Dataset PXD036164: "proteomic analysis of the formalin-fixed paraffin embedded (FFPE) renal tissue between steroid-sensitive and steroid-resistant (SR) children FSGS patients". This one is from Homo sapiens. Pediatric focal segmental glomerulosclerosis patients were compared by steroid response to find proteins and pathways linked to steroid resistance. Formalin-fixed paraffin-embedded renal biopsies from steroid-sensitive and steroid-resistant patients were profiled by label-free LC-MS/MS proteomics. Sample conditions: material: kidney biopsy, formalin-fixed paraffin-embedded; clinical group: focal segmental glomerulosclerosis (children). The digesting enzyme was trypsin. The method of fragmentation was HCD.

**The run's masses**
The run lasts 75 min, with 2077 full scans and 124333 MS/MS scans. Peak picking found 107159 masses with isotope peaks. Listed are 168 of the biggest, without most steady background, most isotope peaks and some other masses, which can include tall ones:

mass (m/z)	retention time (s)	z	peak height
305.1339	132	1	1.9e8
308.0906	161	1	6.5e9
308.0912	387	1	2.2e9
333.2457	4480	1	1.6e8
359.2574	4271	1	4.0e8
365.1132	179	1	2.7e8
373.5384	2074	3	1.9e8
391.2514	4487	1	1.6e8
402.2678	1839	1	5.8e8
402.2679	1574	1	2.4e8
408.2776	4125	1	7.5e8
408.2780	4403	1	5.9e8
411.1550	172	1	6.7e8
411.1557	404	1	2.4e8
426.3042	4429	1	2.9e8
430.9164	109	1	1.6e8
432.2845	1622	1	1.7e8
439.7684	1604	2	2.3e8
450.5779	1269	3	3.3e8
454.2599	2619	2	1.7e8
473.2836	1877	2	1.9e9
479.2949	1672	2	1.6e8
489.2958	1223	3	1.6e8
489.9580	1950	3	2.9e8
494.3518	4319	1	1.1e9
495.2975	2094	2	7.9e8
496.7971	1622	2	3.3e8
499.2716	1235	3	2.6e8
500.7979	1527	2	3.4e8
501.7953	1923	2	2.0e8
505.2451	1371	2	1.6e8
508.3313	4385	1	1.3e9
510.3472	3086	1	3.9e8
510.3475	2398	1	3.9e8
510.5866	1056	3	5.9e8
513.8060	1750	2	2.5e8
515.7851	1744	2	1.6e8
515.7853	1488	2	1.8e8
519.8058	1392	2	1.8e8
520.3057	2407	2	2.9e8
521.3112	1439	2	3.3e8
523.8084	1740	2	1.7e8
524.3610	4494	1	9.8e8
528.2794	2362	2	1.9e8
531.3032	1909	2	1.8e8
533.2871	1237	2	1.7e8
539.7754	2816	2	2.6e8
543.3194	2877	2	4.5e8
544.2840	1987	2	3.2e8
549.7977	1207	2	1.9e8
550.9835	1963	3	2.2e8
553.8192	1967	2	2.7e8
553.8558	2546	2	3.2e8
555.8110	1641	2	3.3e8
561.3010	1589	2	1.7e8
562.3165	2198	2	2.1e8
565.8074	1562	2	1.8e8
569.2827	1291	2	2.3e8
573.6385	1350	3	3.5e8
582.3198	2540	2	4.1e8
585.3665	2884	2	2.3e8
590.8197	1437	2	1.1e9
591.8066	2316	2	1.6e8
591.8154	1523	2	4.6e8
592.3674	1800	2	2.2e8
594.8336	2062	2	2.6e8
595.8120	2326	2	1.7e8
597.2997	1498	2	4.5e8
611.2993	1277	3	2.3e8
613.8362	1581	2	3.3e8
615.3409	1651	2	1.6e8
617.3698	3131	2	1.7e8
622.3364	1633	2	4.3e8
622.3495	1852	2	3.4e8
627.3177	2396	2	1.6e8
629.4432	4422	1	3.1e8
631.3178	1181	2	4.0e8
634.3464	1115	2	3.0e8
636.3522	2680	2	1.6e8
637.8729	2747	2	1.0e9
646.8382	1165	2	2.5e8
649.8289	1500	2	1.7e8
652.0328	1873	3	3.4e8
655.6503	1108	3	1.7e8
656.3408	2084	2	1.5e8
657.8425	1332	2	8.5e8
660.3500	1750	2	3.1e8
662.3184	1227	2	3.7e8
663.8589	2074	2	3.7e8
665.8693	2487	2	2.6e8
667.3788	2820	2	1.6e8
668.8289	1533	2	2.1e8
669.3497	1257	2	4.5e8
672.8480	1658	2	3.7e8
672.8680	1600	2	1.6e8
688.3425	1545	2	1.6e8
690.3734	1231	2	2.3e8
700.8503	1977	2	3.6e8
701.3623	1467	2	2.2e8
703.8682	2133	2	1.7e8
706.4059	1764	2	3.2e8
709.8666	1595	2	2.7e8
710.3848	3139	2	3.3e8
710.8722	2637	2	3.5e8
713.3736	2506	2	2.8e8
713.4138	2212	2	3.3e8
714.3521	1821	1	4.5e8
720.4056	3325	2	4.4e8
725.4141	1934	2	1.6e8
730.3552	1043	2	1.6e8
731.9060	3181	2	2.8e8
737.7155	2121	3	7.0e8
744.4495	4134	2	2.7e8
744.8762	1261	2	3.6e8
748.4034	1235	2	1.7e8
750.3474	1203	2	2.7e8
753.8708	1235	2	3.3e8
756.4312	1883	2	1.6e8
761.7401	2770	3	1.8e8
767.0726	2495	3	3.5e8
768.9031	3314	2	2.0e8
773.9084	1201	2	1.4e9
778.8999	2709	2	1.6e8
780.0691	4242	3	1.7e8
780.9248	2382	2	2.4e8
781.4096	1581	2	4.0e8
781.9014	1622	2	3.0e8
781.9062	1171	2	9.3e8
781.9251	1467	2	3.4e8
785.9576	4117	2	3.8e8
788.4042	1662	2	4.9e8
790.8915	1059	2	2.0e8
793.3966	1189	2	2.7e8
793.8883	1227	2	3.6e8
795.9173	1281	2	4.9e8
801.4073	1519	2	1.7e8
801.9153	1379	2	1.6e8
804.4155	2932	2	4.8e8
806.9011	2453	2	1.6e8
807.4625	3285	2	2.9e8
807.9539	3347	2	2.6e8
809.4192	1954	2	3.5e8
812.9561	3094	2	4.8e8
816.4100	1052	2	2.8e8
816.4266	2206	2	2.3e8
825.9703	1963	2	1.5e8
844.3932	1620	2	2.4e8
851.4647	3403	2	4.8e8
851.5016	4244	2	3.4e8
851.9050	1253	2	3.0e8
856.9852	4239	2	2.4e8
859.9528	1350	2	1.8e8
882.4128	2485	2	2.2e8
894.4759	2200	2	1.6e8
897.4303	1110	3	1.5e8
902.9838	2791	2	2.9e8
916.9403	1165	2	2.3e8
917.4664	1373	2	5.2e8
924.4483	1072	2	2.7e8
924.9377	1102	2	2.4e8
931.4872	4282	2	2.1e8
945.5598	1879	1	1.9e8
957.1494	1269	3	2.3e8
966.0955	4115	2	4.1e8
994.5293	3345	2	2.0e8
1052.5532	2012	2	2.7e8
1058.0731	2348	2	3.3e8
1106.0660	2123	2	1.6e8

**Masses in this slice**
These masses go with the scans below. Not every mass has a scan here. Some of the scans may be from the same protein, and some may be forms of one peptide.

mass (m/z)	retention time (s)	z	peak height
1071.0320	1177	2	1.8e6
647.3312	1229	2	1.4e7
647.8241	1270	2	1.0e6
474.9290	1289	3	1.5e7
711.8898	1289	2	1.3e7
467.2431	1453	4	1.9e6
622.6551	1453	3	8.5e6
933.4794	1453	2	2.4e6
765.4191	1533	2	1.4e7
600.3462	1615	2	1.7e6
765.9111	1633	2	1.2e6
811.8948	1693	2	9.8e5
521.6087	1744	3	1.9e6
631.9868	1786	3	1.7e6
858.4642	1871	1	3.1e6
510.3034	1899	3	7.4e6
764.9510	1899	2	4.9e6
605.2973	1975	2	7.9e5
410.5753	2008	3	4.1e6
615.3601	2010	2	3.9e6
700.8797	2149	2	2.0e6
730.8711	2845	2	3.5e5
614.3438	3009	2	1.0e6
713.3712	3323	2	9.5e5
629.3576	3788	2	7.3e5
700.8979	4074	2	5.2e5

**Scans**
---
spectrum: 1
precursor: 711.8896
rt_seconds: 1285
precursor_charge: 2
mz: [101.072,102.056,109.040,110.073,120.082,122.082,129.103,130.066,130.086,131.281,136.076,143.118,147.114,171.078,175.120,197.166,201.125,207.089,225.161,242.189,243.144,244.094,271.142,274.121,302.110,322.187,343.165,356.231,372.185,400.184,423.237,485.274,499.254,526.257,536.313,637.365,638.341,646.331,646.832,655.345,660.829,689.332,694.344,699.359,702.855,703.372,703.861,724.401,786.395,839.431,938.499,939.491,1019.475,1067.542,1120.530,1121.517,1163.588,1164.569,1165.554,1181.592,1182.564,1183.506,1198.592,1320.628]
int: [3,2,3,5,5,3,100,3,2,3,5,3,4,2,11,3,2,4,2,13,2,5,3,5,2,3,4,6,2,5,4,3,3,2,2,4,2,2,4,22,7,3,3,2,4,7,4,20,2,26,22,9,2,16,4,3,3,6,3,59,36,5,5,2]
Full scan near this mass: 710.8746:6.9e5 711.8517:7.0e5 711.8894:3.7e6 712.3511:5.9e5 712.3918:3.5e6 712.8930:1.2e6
Matched peaks:
175.120: y(1)
322.187: y(2)
423.237: y(3)
637.365: y(5)
724.401: y(6)
839.431: y(7)
938.499: y(8)
1067.542: y(9)
1181.592: y(10)
655.345: y(11)²⁺
242.189: b(2)
356.231: b(3)
485.274: b(4)
786.395: b(7)
1164.569: y(10)-NH3
646.331: y(11)-H2O²⁺
646.832: y(11)-NH3²⁺
225.161: b(2)-NH3
703.372: precursor-NH3²⁺
244.094: internal NE
343.165: internal NEV
102.056: imm E
120.082: imm F
Ranked matches:
- IKNEVDSTLTFR - 99%

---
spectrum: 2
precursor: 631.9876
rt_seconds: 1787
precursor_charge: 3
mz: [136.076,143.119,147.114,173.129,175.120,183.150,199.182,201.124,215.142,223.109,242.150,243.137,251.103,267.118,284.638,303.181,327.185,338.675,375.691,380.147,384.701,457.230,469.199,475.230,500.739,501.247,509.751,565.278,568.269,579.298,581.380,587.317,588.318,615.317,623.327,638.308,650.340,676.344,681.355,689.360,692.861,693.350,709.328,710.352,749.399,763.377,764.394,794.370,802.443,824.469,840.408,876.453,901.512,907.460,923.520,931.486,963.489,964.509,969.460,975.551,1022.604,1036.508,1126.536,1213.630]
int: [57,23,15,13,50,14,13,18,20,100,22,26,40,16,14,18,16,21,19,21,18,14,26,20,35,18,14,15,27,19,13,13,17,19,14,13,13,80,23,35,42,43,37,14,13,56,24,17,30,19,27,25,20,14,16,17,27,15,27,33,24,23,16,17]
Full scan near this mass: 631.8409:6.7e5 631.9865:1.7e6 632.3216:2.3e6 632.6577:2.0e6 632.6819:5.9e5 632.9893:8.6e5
Matched peaks:
175.120: y(1)
303.181: y(2)
579.298: y(4)
676.344: y(5)
338.675: y(5)²⁺
763.377: y(6)
876.453: y(7)
963.489: y(8)
469.199: b(3)
568.269: b(4)
284.638: b(4)²⁺
681.355: b(5)
384.701: b(6)²⁺
509.751: b(8)²⁺
375.691: b(6)-H2O²⁺
457.230: b(7)-H2O²⁺
500.739: b(8)-H2O²⁺
136.076: imm Y
Ranked matches:
- (+27.99)-M(+15.99)RHVISYSLSPFEQR - 75%

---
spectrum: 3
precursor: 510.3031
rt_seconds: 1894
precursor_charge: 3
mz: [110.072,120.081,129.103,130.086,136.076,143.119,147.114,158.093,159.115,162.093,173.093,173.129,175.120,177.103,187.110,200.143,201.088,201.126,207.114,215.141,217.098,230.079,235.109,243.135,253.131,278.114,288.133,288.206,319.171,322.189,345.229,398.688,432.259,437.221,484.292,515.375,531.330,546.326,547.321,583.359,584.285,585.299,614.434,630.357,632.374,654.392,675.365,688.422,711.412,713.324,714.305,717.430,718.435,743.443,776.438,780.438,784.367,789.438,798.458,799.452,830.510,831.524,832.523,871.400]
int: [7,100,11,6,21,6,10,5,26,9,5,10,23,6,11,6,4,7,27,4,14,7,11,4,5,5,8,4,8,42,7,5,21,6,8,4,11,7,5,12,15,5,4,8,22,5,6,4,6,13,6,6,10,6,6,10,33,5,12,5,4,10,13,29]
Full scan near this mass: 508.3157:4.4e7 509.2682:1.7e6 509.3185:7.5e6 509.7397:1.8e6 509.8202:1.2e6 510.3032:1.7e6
Matched peaks:
175.120: y(1)
319.171: y(3)
432.259: y(4)
531.330: y(5)
632.374: y(6)
630.357: y(13)²⁺
484.292: b(4)
583.359: b(5)
654.392: b(6)
711.412: b(7)
798.458: b(8)
158.093: y(1)-NH3
780.438: b(8)-H2O
Ranked matches:
- RLDVVAGSVTVLSGR - 99%
Likely also present: FSAEFDFR [z=2] - b(2) 235.109, y(2) 322.189, y(4) 584.285, y(5) 713.324, y(6) 784.367, y(7) 871.400

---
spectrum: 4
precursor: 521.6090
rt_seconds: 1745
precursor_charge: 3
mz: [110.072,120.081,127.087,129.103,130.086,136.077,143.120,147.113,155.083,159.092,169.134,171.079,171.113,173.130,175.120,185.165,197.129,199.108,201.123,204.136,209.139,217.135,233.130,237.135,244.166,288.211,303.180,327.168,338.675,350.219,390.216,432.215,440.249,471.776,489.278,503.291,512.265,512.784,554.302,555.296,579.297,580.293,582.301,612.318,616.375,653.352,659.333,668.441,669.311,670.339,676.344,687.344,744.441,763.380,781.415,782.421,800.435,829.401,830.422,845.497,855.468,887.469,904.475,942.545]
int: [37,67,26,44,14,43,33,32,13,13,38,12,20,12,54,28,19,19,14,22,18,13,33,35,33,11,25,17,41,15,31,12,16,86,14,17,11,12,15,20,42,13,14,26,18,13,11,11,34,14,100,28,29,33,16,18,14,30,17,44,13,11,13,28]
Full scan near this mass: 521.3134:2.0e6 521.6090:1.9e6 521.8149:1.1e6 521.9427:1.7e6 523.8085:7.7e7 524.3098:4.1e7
Matched peaks:
175.120: y(1)
303.180: y(2)
432.215: y(3)
579.297: y(4)
676.344: y(5)
338.675: y(5)²⁺
763.380: y(6)
237.135: b(2)
350.219: b(3)
687.344: b(6)
800.435: b(7)
887.469: b(8)
582.301: b(5)-H2O
782.421: b(7)-H2O
209.139: a(2)
110.072: imm H
120.081: imm F
136.077: imm Y
Ranked matches:
- HVISYSLSPFEQR - 99%

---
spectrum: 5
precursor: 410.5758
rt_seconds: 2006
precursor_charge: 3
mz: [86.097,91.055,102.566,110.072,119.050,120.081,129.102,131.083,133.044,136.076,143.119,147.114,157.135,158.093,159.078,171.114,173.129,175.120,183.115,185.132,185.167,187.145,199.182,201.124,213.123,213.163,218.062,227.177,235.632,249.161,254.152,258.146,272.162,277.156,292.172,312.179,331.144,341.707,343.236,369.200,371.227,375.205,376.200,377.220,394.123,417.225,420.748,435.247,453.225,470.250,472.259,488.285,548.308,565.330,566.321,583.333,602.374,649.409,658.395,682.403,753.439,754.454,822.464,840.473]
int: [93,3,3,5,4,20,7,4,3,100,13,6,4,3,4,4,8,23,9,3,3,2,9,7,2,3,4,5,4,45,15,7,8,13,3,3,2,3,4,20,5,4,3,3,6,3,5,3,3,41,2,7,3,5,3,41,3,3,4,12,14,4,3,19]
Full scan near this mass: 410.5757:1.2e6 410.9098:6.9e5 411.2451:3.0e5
Matched peaks:
175.120: y(1)
312.179: y(2)
369.200: y(3)
470.250: y(4)
583.333: y(5)
292.172: y(5)²⁺
682.403: y(6)
341.707: y(6)²⁺
753.439: y(7)
377.220: y(7)²⁺
840.473: y(8)
277.156: b(2)
548.308: b(5)
158.093: y(1)-NH3
453.225: y(4)-NH3
822.464: y(8)-H2O
249.161: a(2)
131.083: internal SA-CO
143.119: internal AV-CO
159.078: internal SA
171.114: internal AV
173.129: internal LS-CO
183.115: internal LS-H2O
185.167: internal VL-CO
199.182: internal LL-CO
201.124: internal LS
213.163: internal VL
227.177: internal LL
254.152: internal LSA-H2O
258.146: internal SAV
272.162: internal LSA
86.097: imm L/I
110.072: imm H
136.076: imm Y
Ranked matches:
- YLLSAVLTGHR - 99%

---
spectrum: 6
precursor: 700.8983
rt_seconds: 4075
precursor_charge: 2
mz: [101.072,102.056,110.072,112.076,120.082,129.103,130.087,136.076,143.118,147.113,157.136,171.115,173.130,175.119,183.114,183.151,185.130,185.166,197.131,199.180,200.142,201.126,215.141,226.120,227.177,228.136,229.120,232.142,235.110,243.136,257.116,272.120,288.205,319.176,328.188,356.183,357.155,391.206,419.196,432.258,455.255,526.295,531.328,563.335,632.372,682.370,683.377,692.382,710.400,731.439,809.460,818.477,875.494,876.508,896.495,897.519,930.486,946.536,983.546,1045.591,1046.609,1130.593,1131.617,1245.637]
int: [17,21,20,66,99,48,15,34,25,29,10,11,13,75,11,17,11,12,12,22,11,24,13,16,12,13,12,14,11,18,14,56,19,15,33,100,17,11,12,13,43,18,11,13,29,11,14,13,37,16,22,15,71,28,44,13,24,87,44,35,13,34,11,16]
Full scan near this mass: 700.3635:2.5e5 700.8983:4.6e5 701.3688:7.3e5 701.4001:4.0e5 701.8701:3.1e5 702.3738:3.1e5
Compared with scan 3, the neutral mass is about 128.11 Da lighter. Shared peaks include that scan's y(1), y(3), y(4), y(5) and y(6). Moved by the same mass: scan 3's b(4) to 356.183 (b(3) here), b(5) to 455.255 (b(4) here), b(6) to 526.295 (b(5) here).
Matched peaks:
175.119: y(1)
232.142: y(2)
319.176: y(3)
432.258: y(4)
531.328: y(5)
632.372: y(6)
731.439: y(7)
818.477: y(8)
875.494: y(9)
946.536: y(10)
1045.591: y(11)
257.116: b(2)
356.183: b(3)
455.255: b(4)
526.295: b(5)
229.120: a(2)
328.188: a(3)
692.382: precursor-NH3²⁺
228.136: internal VAG
Ranked matches:
- (+27.99)-LDVVAGSVTVLSGR - 90%

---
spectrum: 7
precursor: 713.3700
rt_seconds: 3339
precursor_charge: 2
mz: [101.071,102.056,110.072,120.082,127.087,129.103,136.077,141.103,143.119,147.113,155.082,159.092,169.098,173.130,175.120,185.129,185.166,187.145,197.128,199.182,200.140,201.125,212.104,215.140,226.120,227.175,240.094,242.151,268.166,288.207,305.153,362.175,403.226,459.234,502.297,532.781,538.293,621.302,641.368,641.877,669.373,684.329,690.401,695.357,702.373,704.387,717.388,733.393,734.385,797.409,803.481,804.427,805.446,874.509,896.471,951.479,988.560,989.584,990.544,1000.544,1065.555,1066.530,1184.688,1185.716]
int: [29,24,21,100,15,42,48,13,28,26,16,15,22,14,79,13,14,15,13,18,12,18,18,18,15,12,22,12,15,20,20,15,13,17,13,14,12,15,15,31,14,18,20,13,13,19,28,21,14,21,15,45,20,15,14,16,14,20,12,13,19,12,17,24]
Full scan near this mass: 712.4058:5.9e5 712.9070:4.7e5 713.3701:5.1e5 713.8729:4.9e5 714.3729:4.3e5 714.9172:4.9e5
Matched peaks:
175.120: y(1)
684.329: y(5)
797.409: y(6)
896.471: y(7)
532.781: y(9)²⁺
305.153: b(2)
362.175: b(3)
459.234: b(4)
101.071: imm Q
136.077: imm Y
Ranked matches:
- (+27.99)-YLGPAVLM(+15.99)QAYR - 40%

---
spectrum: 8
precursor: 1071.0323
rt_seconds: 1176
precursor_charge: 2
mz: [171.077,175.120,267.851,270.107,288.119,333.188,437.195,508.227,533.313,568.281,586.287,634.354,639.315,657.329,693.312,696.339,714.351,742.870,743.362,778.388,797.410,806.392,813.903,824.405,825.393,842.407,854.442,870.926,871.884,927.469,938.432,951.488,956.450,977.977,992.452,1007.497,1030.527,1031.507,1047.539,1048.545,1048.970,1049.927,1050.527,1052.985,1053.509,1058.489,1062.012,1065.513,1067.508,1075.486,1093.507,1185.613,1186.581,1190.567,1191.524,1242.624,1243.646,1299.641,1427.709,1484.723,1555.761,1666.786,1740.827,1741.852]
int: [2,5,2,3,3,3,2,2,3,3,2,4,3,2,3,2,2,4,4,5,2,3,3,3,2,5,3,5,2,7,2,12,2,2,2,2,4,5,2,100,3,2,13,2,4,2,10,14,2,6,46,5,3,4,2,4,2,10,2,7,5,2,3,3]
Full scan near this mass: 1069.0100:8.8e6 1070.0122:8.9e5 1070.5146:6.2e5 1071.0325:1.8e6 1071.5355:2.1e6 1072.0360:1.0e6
Matched peaks:
175.120: y(1)
333.188: y(3)
533.313: y(5)
634.354: y(6)
797.410: y(7)
854.442: y(8)
951.488: y(9)
1048.545: y(10)
1185.613: y(11)
1242.624: y(12)
1299.641: y(13)
1427.709: y(14)
1484.723: y(15)
742.870: y(15)²⁺
1555.761: y(16)
778.388: y(16)²⁺
813.903: y(17)²⁺
1740.827: y(19)
870.926: y(19)²⁺
927.469: y(20)²⁺
288.119: b(3)
586.287: b(7)
657.329: b(8)
714.351: b(9)
842.407: b(10)
956.450: b(12)
1093.507: b(13)
1190.567: b(14)
1030.527: y(10)-H2O
1031.507: y(10)-NH3
1666.786: y(18)-NH3
270.107: b(3)-H2O
568.281: b(7)-H2O
639.315: b(8)-H2O
696.339: b(9)-H2O
824.405: b(10)-H2O
938.432: b(12)-H2O
1075.486: b(13)-H2O
1065.513: a(13)
1062.012: precursor-H2O²⁺
Ranked matches:
- GTELGGAAGQGGHPPGYTSLASR - 99%

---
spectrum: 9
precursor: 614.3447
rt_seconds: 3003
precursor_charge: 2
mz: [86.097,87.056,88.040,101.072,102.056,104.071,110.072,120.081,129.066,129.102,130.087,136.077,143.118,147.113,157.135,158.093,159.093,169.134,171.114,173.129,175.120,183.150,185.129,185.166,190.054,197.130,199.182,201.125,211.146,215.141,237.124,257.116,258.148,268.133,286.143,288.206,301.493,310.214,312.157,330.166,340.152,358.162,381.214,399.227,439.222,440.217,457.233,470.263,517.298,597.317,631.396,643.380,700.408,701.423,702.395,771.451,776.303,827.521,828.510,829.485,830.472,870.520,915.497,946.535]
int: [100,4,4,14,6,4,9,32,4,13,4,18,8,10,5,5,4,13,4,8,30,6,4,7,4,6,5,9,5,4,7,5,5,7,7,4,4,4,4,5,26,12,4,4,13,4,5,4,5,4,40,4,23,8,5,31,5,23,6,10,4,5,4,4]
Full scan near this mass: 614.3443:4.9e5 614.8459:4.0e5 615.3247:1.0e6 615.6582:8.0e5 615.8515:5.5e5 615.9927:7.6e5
Matched peaks:
175.120: y(1)
288.206: y(2)
643.380: y(6)
700.408: y(7)
771.451: y(8)
870.520: y(9)
257.116: b(2)
358.162: b(3)
457.233: b(4)
158.093: y(1)-NH3
340.152: b(3)-H2O
439.222: b(4)-H2O
330.166: a(3)
129.066: internal AG
143.118: internal VA-CO
171.114: internal VA
173.129: internal TV-CO
201.125: internal TV
86.097: imm L/I
88.040: imm D
101.072: imm Q
Ranked matches:
- (+27.99)-LDTVAGGLQGLR - 85%

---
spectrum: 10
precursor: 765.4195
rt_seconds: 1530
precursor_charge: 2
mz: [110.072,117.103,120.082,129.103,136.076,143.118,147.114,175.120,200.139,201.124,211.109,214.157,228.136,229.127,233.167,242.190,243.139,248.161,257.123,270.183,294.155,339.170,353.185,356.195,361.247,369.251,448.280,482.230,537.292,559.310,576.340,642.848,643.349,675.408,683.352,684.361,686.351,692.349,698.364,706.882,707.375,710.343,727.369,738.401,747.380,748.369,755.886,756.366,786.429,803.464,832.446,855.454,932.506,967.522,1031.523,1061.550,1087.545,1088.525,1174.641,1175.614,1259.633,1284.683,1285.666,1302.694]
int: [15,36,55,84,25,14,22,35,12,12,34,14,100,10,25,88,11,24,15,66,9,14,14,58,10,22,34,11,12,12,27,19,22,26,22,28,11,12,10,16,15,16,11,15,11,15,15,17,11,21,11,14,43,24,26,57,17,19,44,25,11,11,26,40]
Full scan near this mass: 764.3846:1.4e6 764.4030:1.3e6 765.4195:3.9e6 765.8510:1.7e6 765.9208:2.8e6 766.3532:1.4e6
Matched peaks:
147.114: y(1)
248.161: y(2)
361.247: y(3)
448.280: y(4)
576.340: y(5)
675.408: y(6)
803.464: y(7)
932.506: y(8)
1061.550: y(9)
1174.641: y(10)
1302.694: y(11)
228.136: b(2)
356.195: b(3)
727.369: b(6)
129.103: y(1)-H2O
559.310: y(5)-NH3
786.429: y(7)-NH3
1284.683: y(11)-H2O
1285.666: y(11)-NH3
642.848: y(11)-H2O²⁺
643.349: y(11)-NH3²⁺
706.882: y(12)-H2O²⁺
707.375: y(12)-NH3²⁺
211.109: b(2)-NH3
339.170: b(3)-NH3
710.343: b(6)-NH3
200.139: a(2)
201.124: internal SL
Ranked matches:
- VQQLEEQVQSLTK - 99%

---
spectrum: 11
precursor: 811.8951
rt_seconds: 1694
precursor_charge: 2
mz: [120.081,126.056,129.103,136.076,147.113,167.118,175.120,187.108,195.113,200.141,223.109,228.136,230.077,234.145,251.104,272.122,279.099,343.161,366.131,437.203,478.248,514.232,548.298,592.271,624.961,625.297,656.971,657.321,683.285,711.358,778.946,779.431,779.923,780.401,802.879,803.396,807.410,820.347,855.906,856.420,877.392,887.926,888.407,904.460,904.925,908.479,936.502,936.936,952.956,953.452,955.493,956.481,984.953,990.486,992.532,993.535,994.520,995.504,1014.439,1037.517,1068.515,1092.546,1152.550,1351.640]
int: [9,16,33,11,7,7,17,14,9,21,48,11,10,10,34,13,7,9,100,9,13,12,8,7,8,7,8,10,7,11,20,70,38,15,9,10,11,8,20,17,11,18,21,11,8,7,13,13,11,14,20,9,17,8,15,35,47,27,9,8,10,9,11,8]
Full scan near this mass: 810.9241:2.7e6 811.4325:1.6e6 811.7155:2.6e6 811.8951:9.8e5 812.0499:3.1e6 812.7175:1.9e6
Matched peaks:
175.120: y(1)
908.479: y(8)
1037.517: y(9)
1152.550: y(10)
1351.640: y(12)
272.122: b(2)
343.161: b(3)
129.103: a(1)
802.879: precursor-H2O²⁺
120.081: imm F
Ranked matches:
- (+57.02)-VDAQDETAAEFTLR - 30%
- VD(+57.02)AQDETAAEFTLR - 10%

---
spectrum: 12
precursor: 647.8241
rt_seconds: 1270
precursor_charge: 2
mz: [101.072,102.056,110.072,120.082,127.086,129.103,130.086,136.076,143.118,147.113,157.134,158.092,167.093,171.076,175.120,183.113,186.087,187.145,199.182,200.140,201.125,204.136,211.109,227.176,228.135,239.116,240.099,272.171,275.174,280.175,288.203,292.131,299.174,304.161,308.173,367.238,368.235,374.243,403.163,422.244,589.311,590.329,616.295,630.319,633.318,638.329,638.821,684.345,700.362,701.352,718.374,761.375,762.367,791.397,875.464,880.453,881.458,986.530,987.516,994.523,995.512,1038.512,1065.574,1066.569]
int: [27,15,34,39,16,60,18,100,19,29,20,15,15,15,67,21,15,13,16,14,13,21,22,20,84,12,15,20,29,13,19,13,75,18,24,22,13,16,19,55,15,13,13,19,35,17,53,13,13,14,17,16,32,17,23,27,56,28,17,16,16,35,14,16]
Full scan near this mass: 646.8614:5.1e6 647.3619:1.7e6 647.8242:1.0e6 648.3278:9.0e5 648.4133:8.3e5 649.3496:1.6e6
Matched peaks:
175.120: y(1)
304.161: y(2)
633.318: y(5)
762.367: y(6)
875.464: y(7)
1038.512: y(8)
158.092: y(1)-NH3
616.295: y(5)-NH3
239.116: b(2)-H2O
240.099: b(2)-NH3
403.163: b(3)-NH3
101.072: a(1)
638.821: precursor-H2O²⁺
102.056: imm E
136.076: imm Y
Ranked matches:
- QQYLQ(+0.98)SIEER - 98%

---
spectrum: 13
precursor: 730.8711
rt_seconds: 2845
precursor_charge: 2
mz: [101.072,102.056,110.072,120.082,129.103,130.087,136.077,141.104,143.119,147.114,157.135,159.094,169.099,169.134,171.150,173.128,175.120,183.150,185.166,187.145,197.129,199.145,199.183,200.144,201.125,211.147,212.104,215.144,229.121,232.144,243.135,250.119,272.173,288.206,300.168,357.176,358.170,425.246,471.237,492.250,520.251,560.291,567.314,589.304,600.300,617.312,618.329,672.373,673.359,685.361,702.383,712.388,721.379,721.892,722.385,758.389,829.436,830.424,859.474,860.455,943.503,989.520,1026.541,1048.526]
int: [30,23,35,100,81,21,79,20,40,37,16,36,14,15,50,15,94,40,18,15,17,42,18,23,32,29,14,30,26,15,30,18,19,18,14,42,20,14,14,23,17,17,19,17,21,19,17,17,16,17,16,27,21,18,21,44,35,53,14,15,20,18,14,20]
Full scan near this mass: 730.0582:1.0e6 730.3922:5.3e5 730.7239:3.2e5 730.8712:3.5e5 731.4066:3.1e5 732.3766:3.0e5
Matched peaks: nothing assigned
Ranked matches: no reliable match

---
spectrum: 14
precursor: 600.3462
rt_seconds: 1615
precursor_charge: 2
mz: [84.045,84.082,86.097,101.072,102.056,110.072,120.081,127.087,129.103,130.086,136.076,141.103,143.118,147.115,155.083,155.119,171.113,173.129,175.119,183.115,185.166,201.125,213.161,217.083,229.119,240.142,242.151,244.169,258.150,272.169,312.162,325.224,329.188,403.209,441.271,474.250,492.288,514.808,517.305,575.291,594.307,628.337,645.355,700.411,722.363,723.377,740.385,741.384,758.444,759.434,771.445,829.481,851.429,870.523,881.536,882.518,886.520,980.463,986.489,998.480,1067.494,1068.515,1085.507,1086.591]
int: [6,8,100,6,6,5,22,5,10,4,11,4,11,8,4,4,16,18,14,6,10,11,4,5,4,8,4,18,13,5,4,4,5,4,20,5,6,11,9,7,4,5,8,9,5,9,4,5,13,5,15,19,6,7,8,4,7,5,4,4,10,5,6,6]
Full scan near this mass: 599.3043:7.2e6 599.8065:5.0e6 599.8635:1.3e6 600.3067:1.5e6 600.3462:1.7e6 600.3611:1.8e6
Against scan 9, this peptide measures about 28.00 Da lighter. Shared peaks include scan 9's y(1), y(7), y(8) and y(9). Moved by the same mass: that scan's b(2) to 229.119.
Matched peaks:
175.119: y(1)
700.411: y(7)
771.445: y(8)
870.523: y(9)
1086.591: y(11)
229.119: b(2)
201.125: a(2)
84.045: imm Q-NH3
86.097: imm L/I
101.072: imm Q
Ranked matches:
- LDTVAGGLQGLR - 99%

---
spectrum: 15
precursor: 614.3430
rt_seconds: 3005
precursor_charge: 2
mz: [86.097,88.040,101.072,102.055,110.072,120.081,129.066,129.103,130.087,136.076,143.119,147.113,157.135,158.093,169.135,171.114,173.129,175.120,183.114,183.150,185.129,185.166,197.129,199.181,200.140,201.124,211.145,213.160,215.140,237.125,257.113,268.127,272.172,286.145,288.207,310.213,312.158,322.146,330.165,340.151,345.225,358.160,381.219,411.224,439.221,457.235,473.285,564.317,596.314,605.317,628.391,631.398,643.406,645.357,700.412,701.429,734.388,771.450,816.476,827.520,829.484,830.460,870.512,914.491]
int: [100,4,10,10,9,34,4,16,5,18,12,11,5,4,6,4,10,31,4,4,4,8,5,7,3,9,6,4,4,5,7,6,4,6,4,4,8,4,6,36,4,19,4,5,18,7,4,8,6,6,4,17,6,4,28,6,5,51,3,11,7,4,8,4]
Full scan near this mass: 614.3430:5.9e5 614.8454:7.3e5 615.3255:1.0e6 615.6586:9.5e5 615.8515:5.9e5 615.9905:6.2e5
Same precursor as scan 9 and at about the same time. The peaks in common include that scan's b(2), b(3), b(4), y(1), y(2), y(7), y(8) and y(9).
Matched peaks:
175.120: y(1)
288.207: y(2)
345.225: y(3)
473.285: y(4)
700.412: y(7)
771.450: y(8)
870.512: y(9)
257.113: b(2)
358.160: b(3)
457.235: b(4)
158.093: y(1)-NH3
340.151: b(3)-H2O
439.221: b(4)-H2O
330.165: a(3)
129.066: internal AG
143.119: internal VA-CO
171.114: internal VA
173.129: internal TV-CO
183.114: internal TV-H2O
201.124: internal TV
86.097: imm L/I
88.040: imm D
101.072: imm Q
Ranked matches:
- (+27.99)-LDTVAGGLQGLR - 90%

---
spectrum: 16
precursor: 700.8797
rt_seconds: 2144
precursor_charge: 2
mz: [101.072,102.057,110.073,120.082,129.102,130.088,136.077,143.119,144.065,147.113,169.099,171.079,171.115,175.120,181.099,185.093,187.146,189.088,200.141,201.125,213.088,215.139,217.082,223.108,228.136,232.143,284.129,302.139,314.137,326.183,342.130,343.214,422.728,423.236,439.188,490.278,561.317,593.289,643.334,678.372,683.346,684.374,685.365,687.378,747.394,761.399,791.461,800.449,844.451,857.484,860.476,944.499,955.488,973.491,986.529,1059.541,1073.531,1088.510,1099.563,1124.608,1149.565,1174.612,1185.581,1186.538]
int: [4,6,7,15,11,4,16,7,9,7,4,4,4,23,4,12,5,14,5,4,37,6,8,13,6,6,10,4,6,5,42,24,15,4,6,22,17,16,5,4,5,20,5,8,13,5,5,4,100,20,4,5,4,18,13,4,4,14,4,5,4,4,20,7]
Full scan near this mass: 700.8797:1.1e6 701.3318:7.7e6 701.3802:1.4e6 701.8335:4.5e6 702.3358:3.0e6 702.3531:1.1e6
Matched peaks:
175.120: y(1)
232.143: y(2)
687.378: y(6)
800.449: y(7)
857.484: y(8)
986.529: y(9)
302.139: b(3)
284.129: b(3)-H2O
102.057: a(1)
101.072: imm Q
Ranked matches:
- Q(+0.98)ATLEGLQEVVGR - 75%

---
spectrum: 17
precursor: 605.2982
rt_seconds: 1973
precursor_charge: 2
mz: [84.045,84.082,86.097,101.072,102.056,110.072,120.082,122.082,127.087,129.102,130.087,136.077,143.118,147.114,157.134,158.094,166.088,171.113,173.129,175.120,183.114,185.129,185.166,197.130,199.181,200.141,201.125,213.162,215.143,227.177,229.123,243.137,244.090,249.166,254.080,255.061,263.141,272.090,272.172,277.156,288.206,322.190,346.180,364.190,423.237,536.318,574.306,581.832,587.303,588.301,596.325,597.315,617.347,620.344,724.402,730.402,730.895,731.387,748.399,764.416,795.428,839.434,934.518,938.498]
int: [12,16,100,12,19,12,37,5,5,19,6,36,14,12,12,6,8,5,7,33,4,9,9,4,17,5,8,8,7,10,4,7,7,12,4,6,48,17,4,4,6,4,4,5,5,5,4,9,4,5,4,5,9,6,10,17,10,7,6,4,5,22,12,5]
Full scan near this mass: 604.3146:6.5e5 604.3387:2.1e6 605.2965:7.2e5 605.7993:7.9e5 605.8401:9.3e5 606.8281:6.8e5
Against scan 1, the neutral mass is about 213.18 Da lighter. The peaks in common include that scan's y(1), y(2), y(3), y(6), y(7) and y(8). Moved by the same mass: that scan's b(4) to 272.090 (b(2) here).
Matched peaks:
175.120: y(1)
322.190: y(2)
423.237: y(3)
536.318: y(4)
724.402: y(6)
839.434: y(7)
938.498: y(8)
272.090: b(2)
158.094: y(1)-NH3
620.344: y(5)-NH3
254.080: b(2)-H2O
255.061: b(2)-NH3
244.090: a(2)
84.045: imm E-H2O
86.097: imm L/I
102.056: imm E
120.082: imm F
Ranked matches:
- (+27.99)-NEVDSTLTFR - 80%

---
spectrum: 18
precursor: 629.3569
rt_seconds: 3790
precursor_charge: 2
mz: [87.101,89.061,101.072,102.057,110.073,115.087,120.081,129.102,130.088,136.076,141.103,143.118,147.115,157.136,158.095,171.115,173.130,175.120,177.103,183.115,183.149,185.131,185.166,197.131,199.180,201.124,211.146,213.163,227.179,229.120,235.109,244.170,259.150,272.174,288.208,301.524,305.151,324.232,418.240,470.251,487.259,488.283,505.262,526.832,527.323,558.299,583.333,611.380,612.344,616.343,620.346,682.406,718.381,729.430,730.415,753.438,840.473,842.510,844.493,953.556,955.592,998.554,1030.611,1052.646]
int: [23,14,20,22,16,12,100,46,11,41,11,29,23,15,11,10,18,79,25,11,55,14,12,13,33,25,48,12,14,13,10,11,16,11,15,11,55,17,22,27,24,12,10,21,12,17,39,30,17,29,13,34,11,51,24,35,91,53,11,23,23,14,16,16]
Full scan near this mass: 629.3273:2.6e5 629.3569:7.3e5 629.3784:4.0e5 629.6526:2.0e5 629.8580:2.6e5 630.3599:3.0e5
Compared with scan 5, this peptide measures about 27.99 Da heavier. The peaks in common include scan 5's y(1), y(4), y(5), y(6), y(7) and y(8). Moved by the same mass: scan 5's b(2) to 305.151.
Matched peaks:
175.120: y(1)
470.251: y(4)
583.333: y(5)
682.406: y(6)
753.438: y(7)
840.473: y(8)
953.556: y(9)
305.151: b(2)
418.240: b(3)
505.262: b(4)
158.095: y(1)-NH3
487.259: b(4)-H2O
558.299: b(5)-H2O
620.346: precursor-H2O²⁺
110.073: imm H
136.076: imm Y
Ranked matches:
- (+27.99)-YLLSAVLTGHR - 85%

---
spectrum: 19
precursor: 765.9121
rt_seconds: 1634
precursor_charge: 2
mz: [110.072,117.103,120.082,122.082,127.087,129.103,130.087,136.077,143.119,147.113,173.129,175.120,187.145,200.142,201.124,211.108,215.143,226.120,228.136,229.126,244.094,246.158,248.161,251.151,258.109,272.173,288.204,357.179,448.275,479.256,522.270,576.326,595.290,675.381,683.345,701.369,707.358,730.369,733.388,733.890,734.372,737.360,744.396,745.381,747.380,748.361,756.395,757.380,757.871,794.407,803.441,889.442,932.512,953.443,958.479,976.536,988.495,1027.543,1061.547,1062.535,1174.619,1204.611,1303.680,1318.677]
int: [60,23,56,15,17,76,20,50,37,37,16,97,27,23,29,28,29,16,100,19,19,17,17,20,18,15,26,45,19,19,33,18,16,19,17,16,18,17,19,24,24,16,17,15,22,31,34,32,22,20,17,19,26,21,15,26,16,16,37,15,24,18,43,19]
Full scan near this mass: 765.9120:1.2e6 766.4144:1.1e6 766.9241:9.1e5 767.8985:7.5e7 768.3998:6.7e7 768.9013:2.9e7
Against scan 10, the neutral mass is about 0.99 Da heavier. Shared peaks include that scan's b(2), y(1), y(2), y(4), y(5), y(8), y(9) and y(10). Shifted by that mass: that scan's b(3) to 357.179, y(11) to 1303.680.
Matched peaks:
147.113: y(1)
248.161: y(2)
448.275: y(4)
576.326: y(5)
932.512: y(8)
1061.547: y(9)
1174.619: y(10)
1303.680: y(11)
228.136: b(2)
357.179: b(3)
129.103: y(1)-H2O
130.087: y(1)-NH3
522.270: y(9)-H2O²⁺
707.358: y(12)-H2O²⁺
211.108: b(2)-NH3
200.142: a(2)
757.380: precursor-NH3²⁺
Ranked matches:
- VQQ(+0.98)LEEQVQSLTK - 99%

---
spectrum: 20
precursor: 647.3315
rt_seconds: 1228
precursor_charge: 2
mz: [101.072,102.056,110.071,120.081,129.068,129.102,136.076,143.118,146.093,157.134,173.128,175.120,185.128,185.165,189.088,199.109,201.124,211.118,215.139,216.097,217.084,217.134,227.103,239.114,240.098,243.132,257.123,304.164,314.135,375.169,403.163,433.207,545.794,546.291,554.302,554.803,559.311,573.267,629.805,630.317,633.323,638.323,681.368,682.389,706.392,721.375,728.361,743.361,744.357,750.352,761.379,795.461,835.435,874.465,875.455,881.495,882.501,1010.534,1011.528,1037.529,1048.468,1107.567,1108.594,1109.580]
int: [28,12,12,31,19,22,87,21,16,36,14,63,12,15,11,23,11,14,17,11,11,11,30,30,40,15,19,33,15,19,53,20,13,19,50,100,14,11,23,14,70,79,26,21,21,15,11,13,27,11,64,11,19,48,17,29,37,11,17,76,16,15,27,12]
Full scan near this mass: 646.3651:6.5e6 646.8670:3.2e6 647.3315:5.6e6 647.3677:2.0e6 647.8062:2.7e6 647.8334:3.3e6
Compared with scan 12, this peptide measures about 0.99 Da lighter. Recurring here: that scan's y(1), y(2) and y(5). Moved by the same mass: that scan's y(6) to 761.379, y(7) to 874.465, y(8) to 1037.529.
Matched peaks:
175.120: y(1)
304.164: y(2)
433.207: y(3)
546.291: y(4)
633.323: y(5)
761.379: y(6)
874.465: y(7)
1037.529: y(8)
257.123: b(2)
744.357: y(6)-NH3
239.114: b(2)-H2O
240.098: b(2)-NH3
403.163: b(3)-NH3
101.072: a(1)
638.323: precursor-H2O²⁺
173.128: internal SI-CO
201.124: internal SI
102.056: imm E
136.076: imm Y
Ranked matches:
- QQYLQSIEER - 99%

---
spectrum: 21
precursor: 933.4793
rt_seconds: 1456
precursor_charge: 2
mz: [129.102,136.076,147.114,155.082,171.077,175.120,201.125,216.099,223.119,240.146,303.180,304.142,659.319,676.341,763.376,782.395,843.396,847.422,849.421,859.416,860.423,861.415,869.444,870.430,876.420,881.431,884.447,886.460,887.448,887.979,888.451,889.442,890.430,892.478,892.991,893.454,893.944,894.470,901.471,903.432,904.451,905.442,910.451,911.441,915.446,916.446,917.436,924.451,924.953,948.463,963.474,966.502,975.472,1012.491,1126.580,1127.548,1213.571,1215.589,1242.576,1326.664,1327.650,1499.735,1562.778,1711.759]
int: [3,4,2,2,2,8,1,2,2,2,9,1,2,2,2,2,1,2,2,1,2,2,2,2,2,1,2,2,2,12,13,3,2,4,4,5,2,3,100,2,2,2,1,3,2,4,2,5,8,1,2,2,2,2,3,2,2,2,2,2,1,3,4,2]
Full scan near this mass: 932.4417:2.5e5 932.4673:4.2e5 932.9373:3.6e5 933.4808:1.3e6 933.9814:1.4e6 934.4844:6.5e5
Relative to scan 4, the neutral mass is about 303.14 Da heavier. Recurring here: that scan's y(1), y(2), y(5) and y(6).
Matched peaks:
175.120: y(1)
303.180: y(2)
676.341: y(5)
763.376: y(6)
963.474: y(8)
1213.571: y(10)
1326.664: y(11)
1562.778: y(13)
304.142: b(2)
782.395: b(13)²⁺
659.319: y(5)-NH3
859.416: y(7)-NH3
240.146: b(2)-CH4SO
901.471: precursor-CH4SO²⁺
924.451: precursor-H2O²⁺
924.953: precursor-NH3²⁺
136.076: imm Y
Ranked matches:
- M(+15.99)RHVISYSLSPFEQR - 99%

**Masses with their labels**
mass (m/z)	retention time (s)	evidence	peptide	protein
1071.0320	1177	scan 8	GTELGGAAGQGGHPPGYTSLASR	EMILIN1
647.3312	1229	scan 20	QQYLQSIEER	SDHB
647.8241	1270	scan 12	QQYLQ(+0.98)SIEER	SDHB
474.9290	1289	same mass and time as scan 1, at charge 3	IKNEVDSTLTFR	SDHB
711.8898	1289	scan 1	IKNEVDSTLTFR	SDHB
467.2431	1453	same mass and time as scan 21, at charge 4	M(+15.99)RHVISYSLSPFEQR	UQCRQ
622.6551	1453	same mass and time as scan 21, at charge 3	M(+15.99)RHVISYSLSPFEQR	UQCRQ
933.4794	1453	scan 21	M(+15.99)RHVISYSLSPFEQR	UQCRQ
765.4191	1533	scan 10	VQQLEEQVQSLTK	EMILIN1
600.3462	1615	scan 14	LDTVAGGLQGLR	EMILIN1
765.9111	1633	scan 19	VQQ(+0.98)LEEQVQSLTK	EMILIN1
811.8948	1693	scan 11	(+57.02)-VDAQDETAAEFTLR (only a guess)	EMILIN1, if the peptide is right
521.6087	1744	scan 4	HVISYSLSPFEQR	UQCRQ
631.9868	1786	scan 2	(+27.99)-M(+15.99)RHVISYSLSPFEQR (uncertain)	UQCRQ, if the peptide is right
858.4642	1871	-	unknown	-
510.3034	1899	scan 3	RLDVVAGSVTVLSGR	EMILIN1
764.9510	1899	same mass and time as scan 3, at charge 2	RLDVVAGSVTVLSGR	EMILIN1
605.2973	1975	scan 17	(+27.99)-NEVDSTLTFR (uncertain)	SDHB, if the peptide is right
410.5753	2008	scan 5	YLLSAVLTGHR	EMILIN1
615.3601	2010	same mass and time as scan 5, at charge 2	YLLSAVLTGHR	EMILIN1
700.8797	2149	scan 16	Q(+0.98)ATLEGLQEVVGR (uncertain)	EMILIN1, if the peptide is right
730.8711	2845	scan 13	unknown	-
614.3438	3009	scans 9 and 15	(+27.99)-LDTVAGGLQGLR	EMILIN1
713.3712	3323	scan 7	(+27.99)-YLGPAVLM(+15.99)QAYR (only a guess)	SDHB, if the peptide is right
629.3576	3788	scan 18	(+27.99)-YLLSAVLTGHR	EMILIN1
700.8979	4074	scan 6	(+27.99)-LDVVAGSVTVLSGR	EMILIN1

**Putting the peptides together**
- Scans 1, 12 and 20: 2 peptides of Succinate dehydrogenase [ubiquinone] iron-sulfur subunit, mitochondrial (SDHB, P21912). These scans cover residues 79-90 and 168-177 of its 280 residues. Scans 7 and 17 may belong here too.
- Scans 3, 5, 6, 8, 9, 10, 14, 15, 18 and 19: 6 peptides of EMILIN-1 (EMILIN1, Q9Y6C2). These scans cover residues 178-190, 368-382, 384-406, 737-748 and 915-925 of its 1016 residues. Scans 11 and 16 may belong here too.
- Scans 4 and 21: 2 peptides of Cytochrome b-c1 complex subunit 8 (UQCRQ, O14949). These scans cover residues 11-25 of its 82 residues. Scan 2 may belong here too.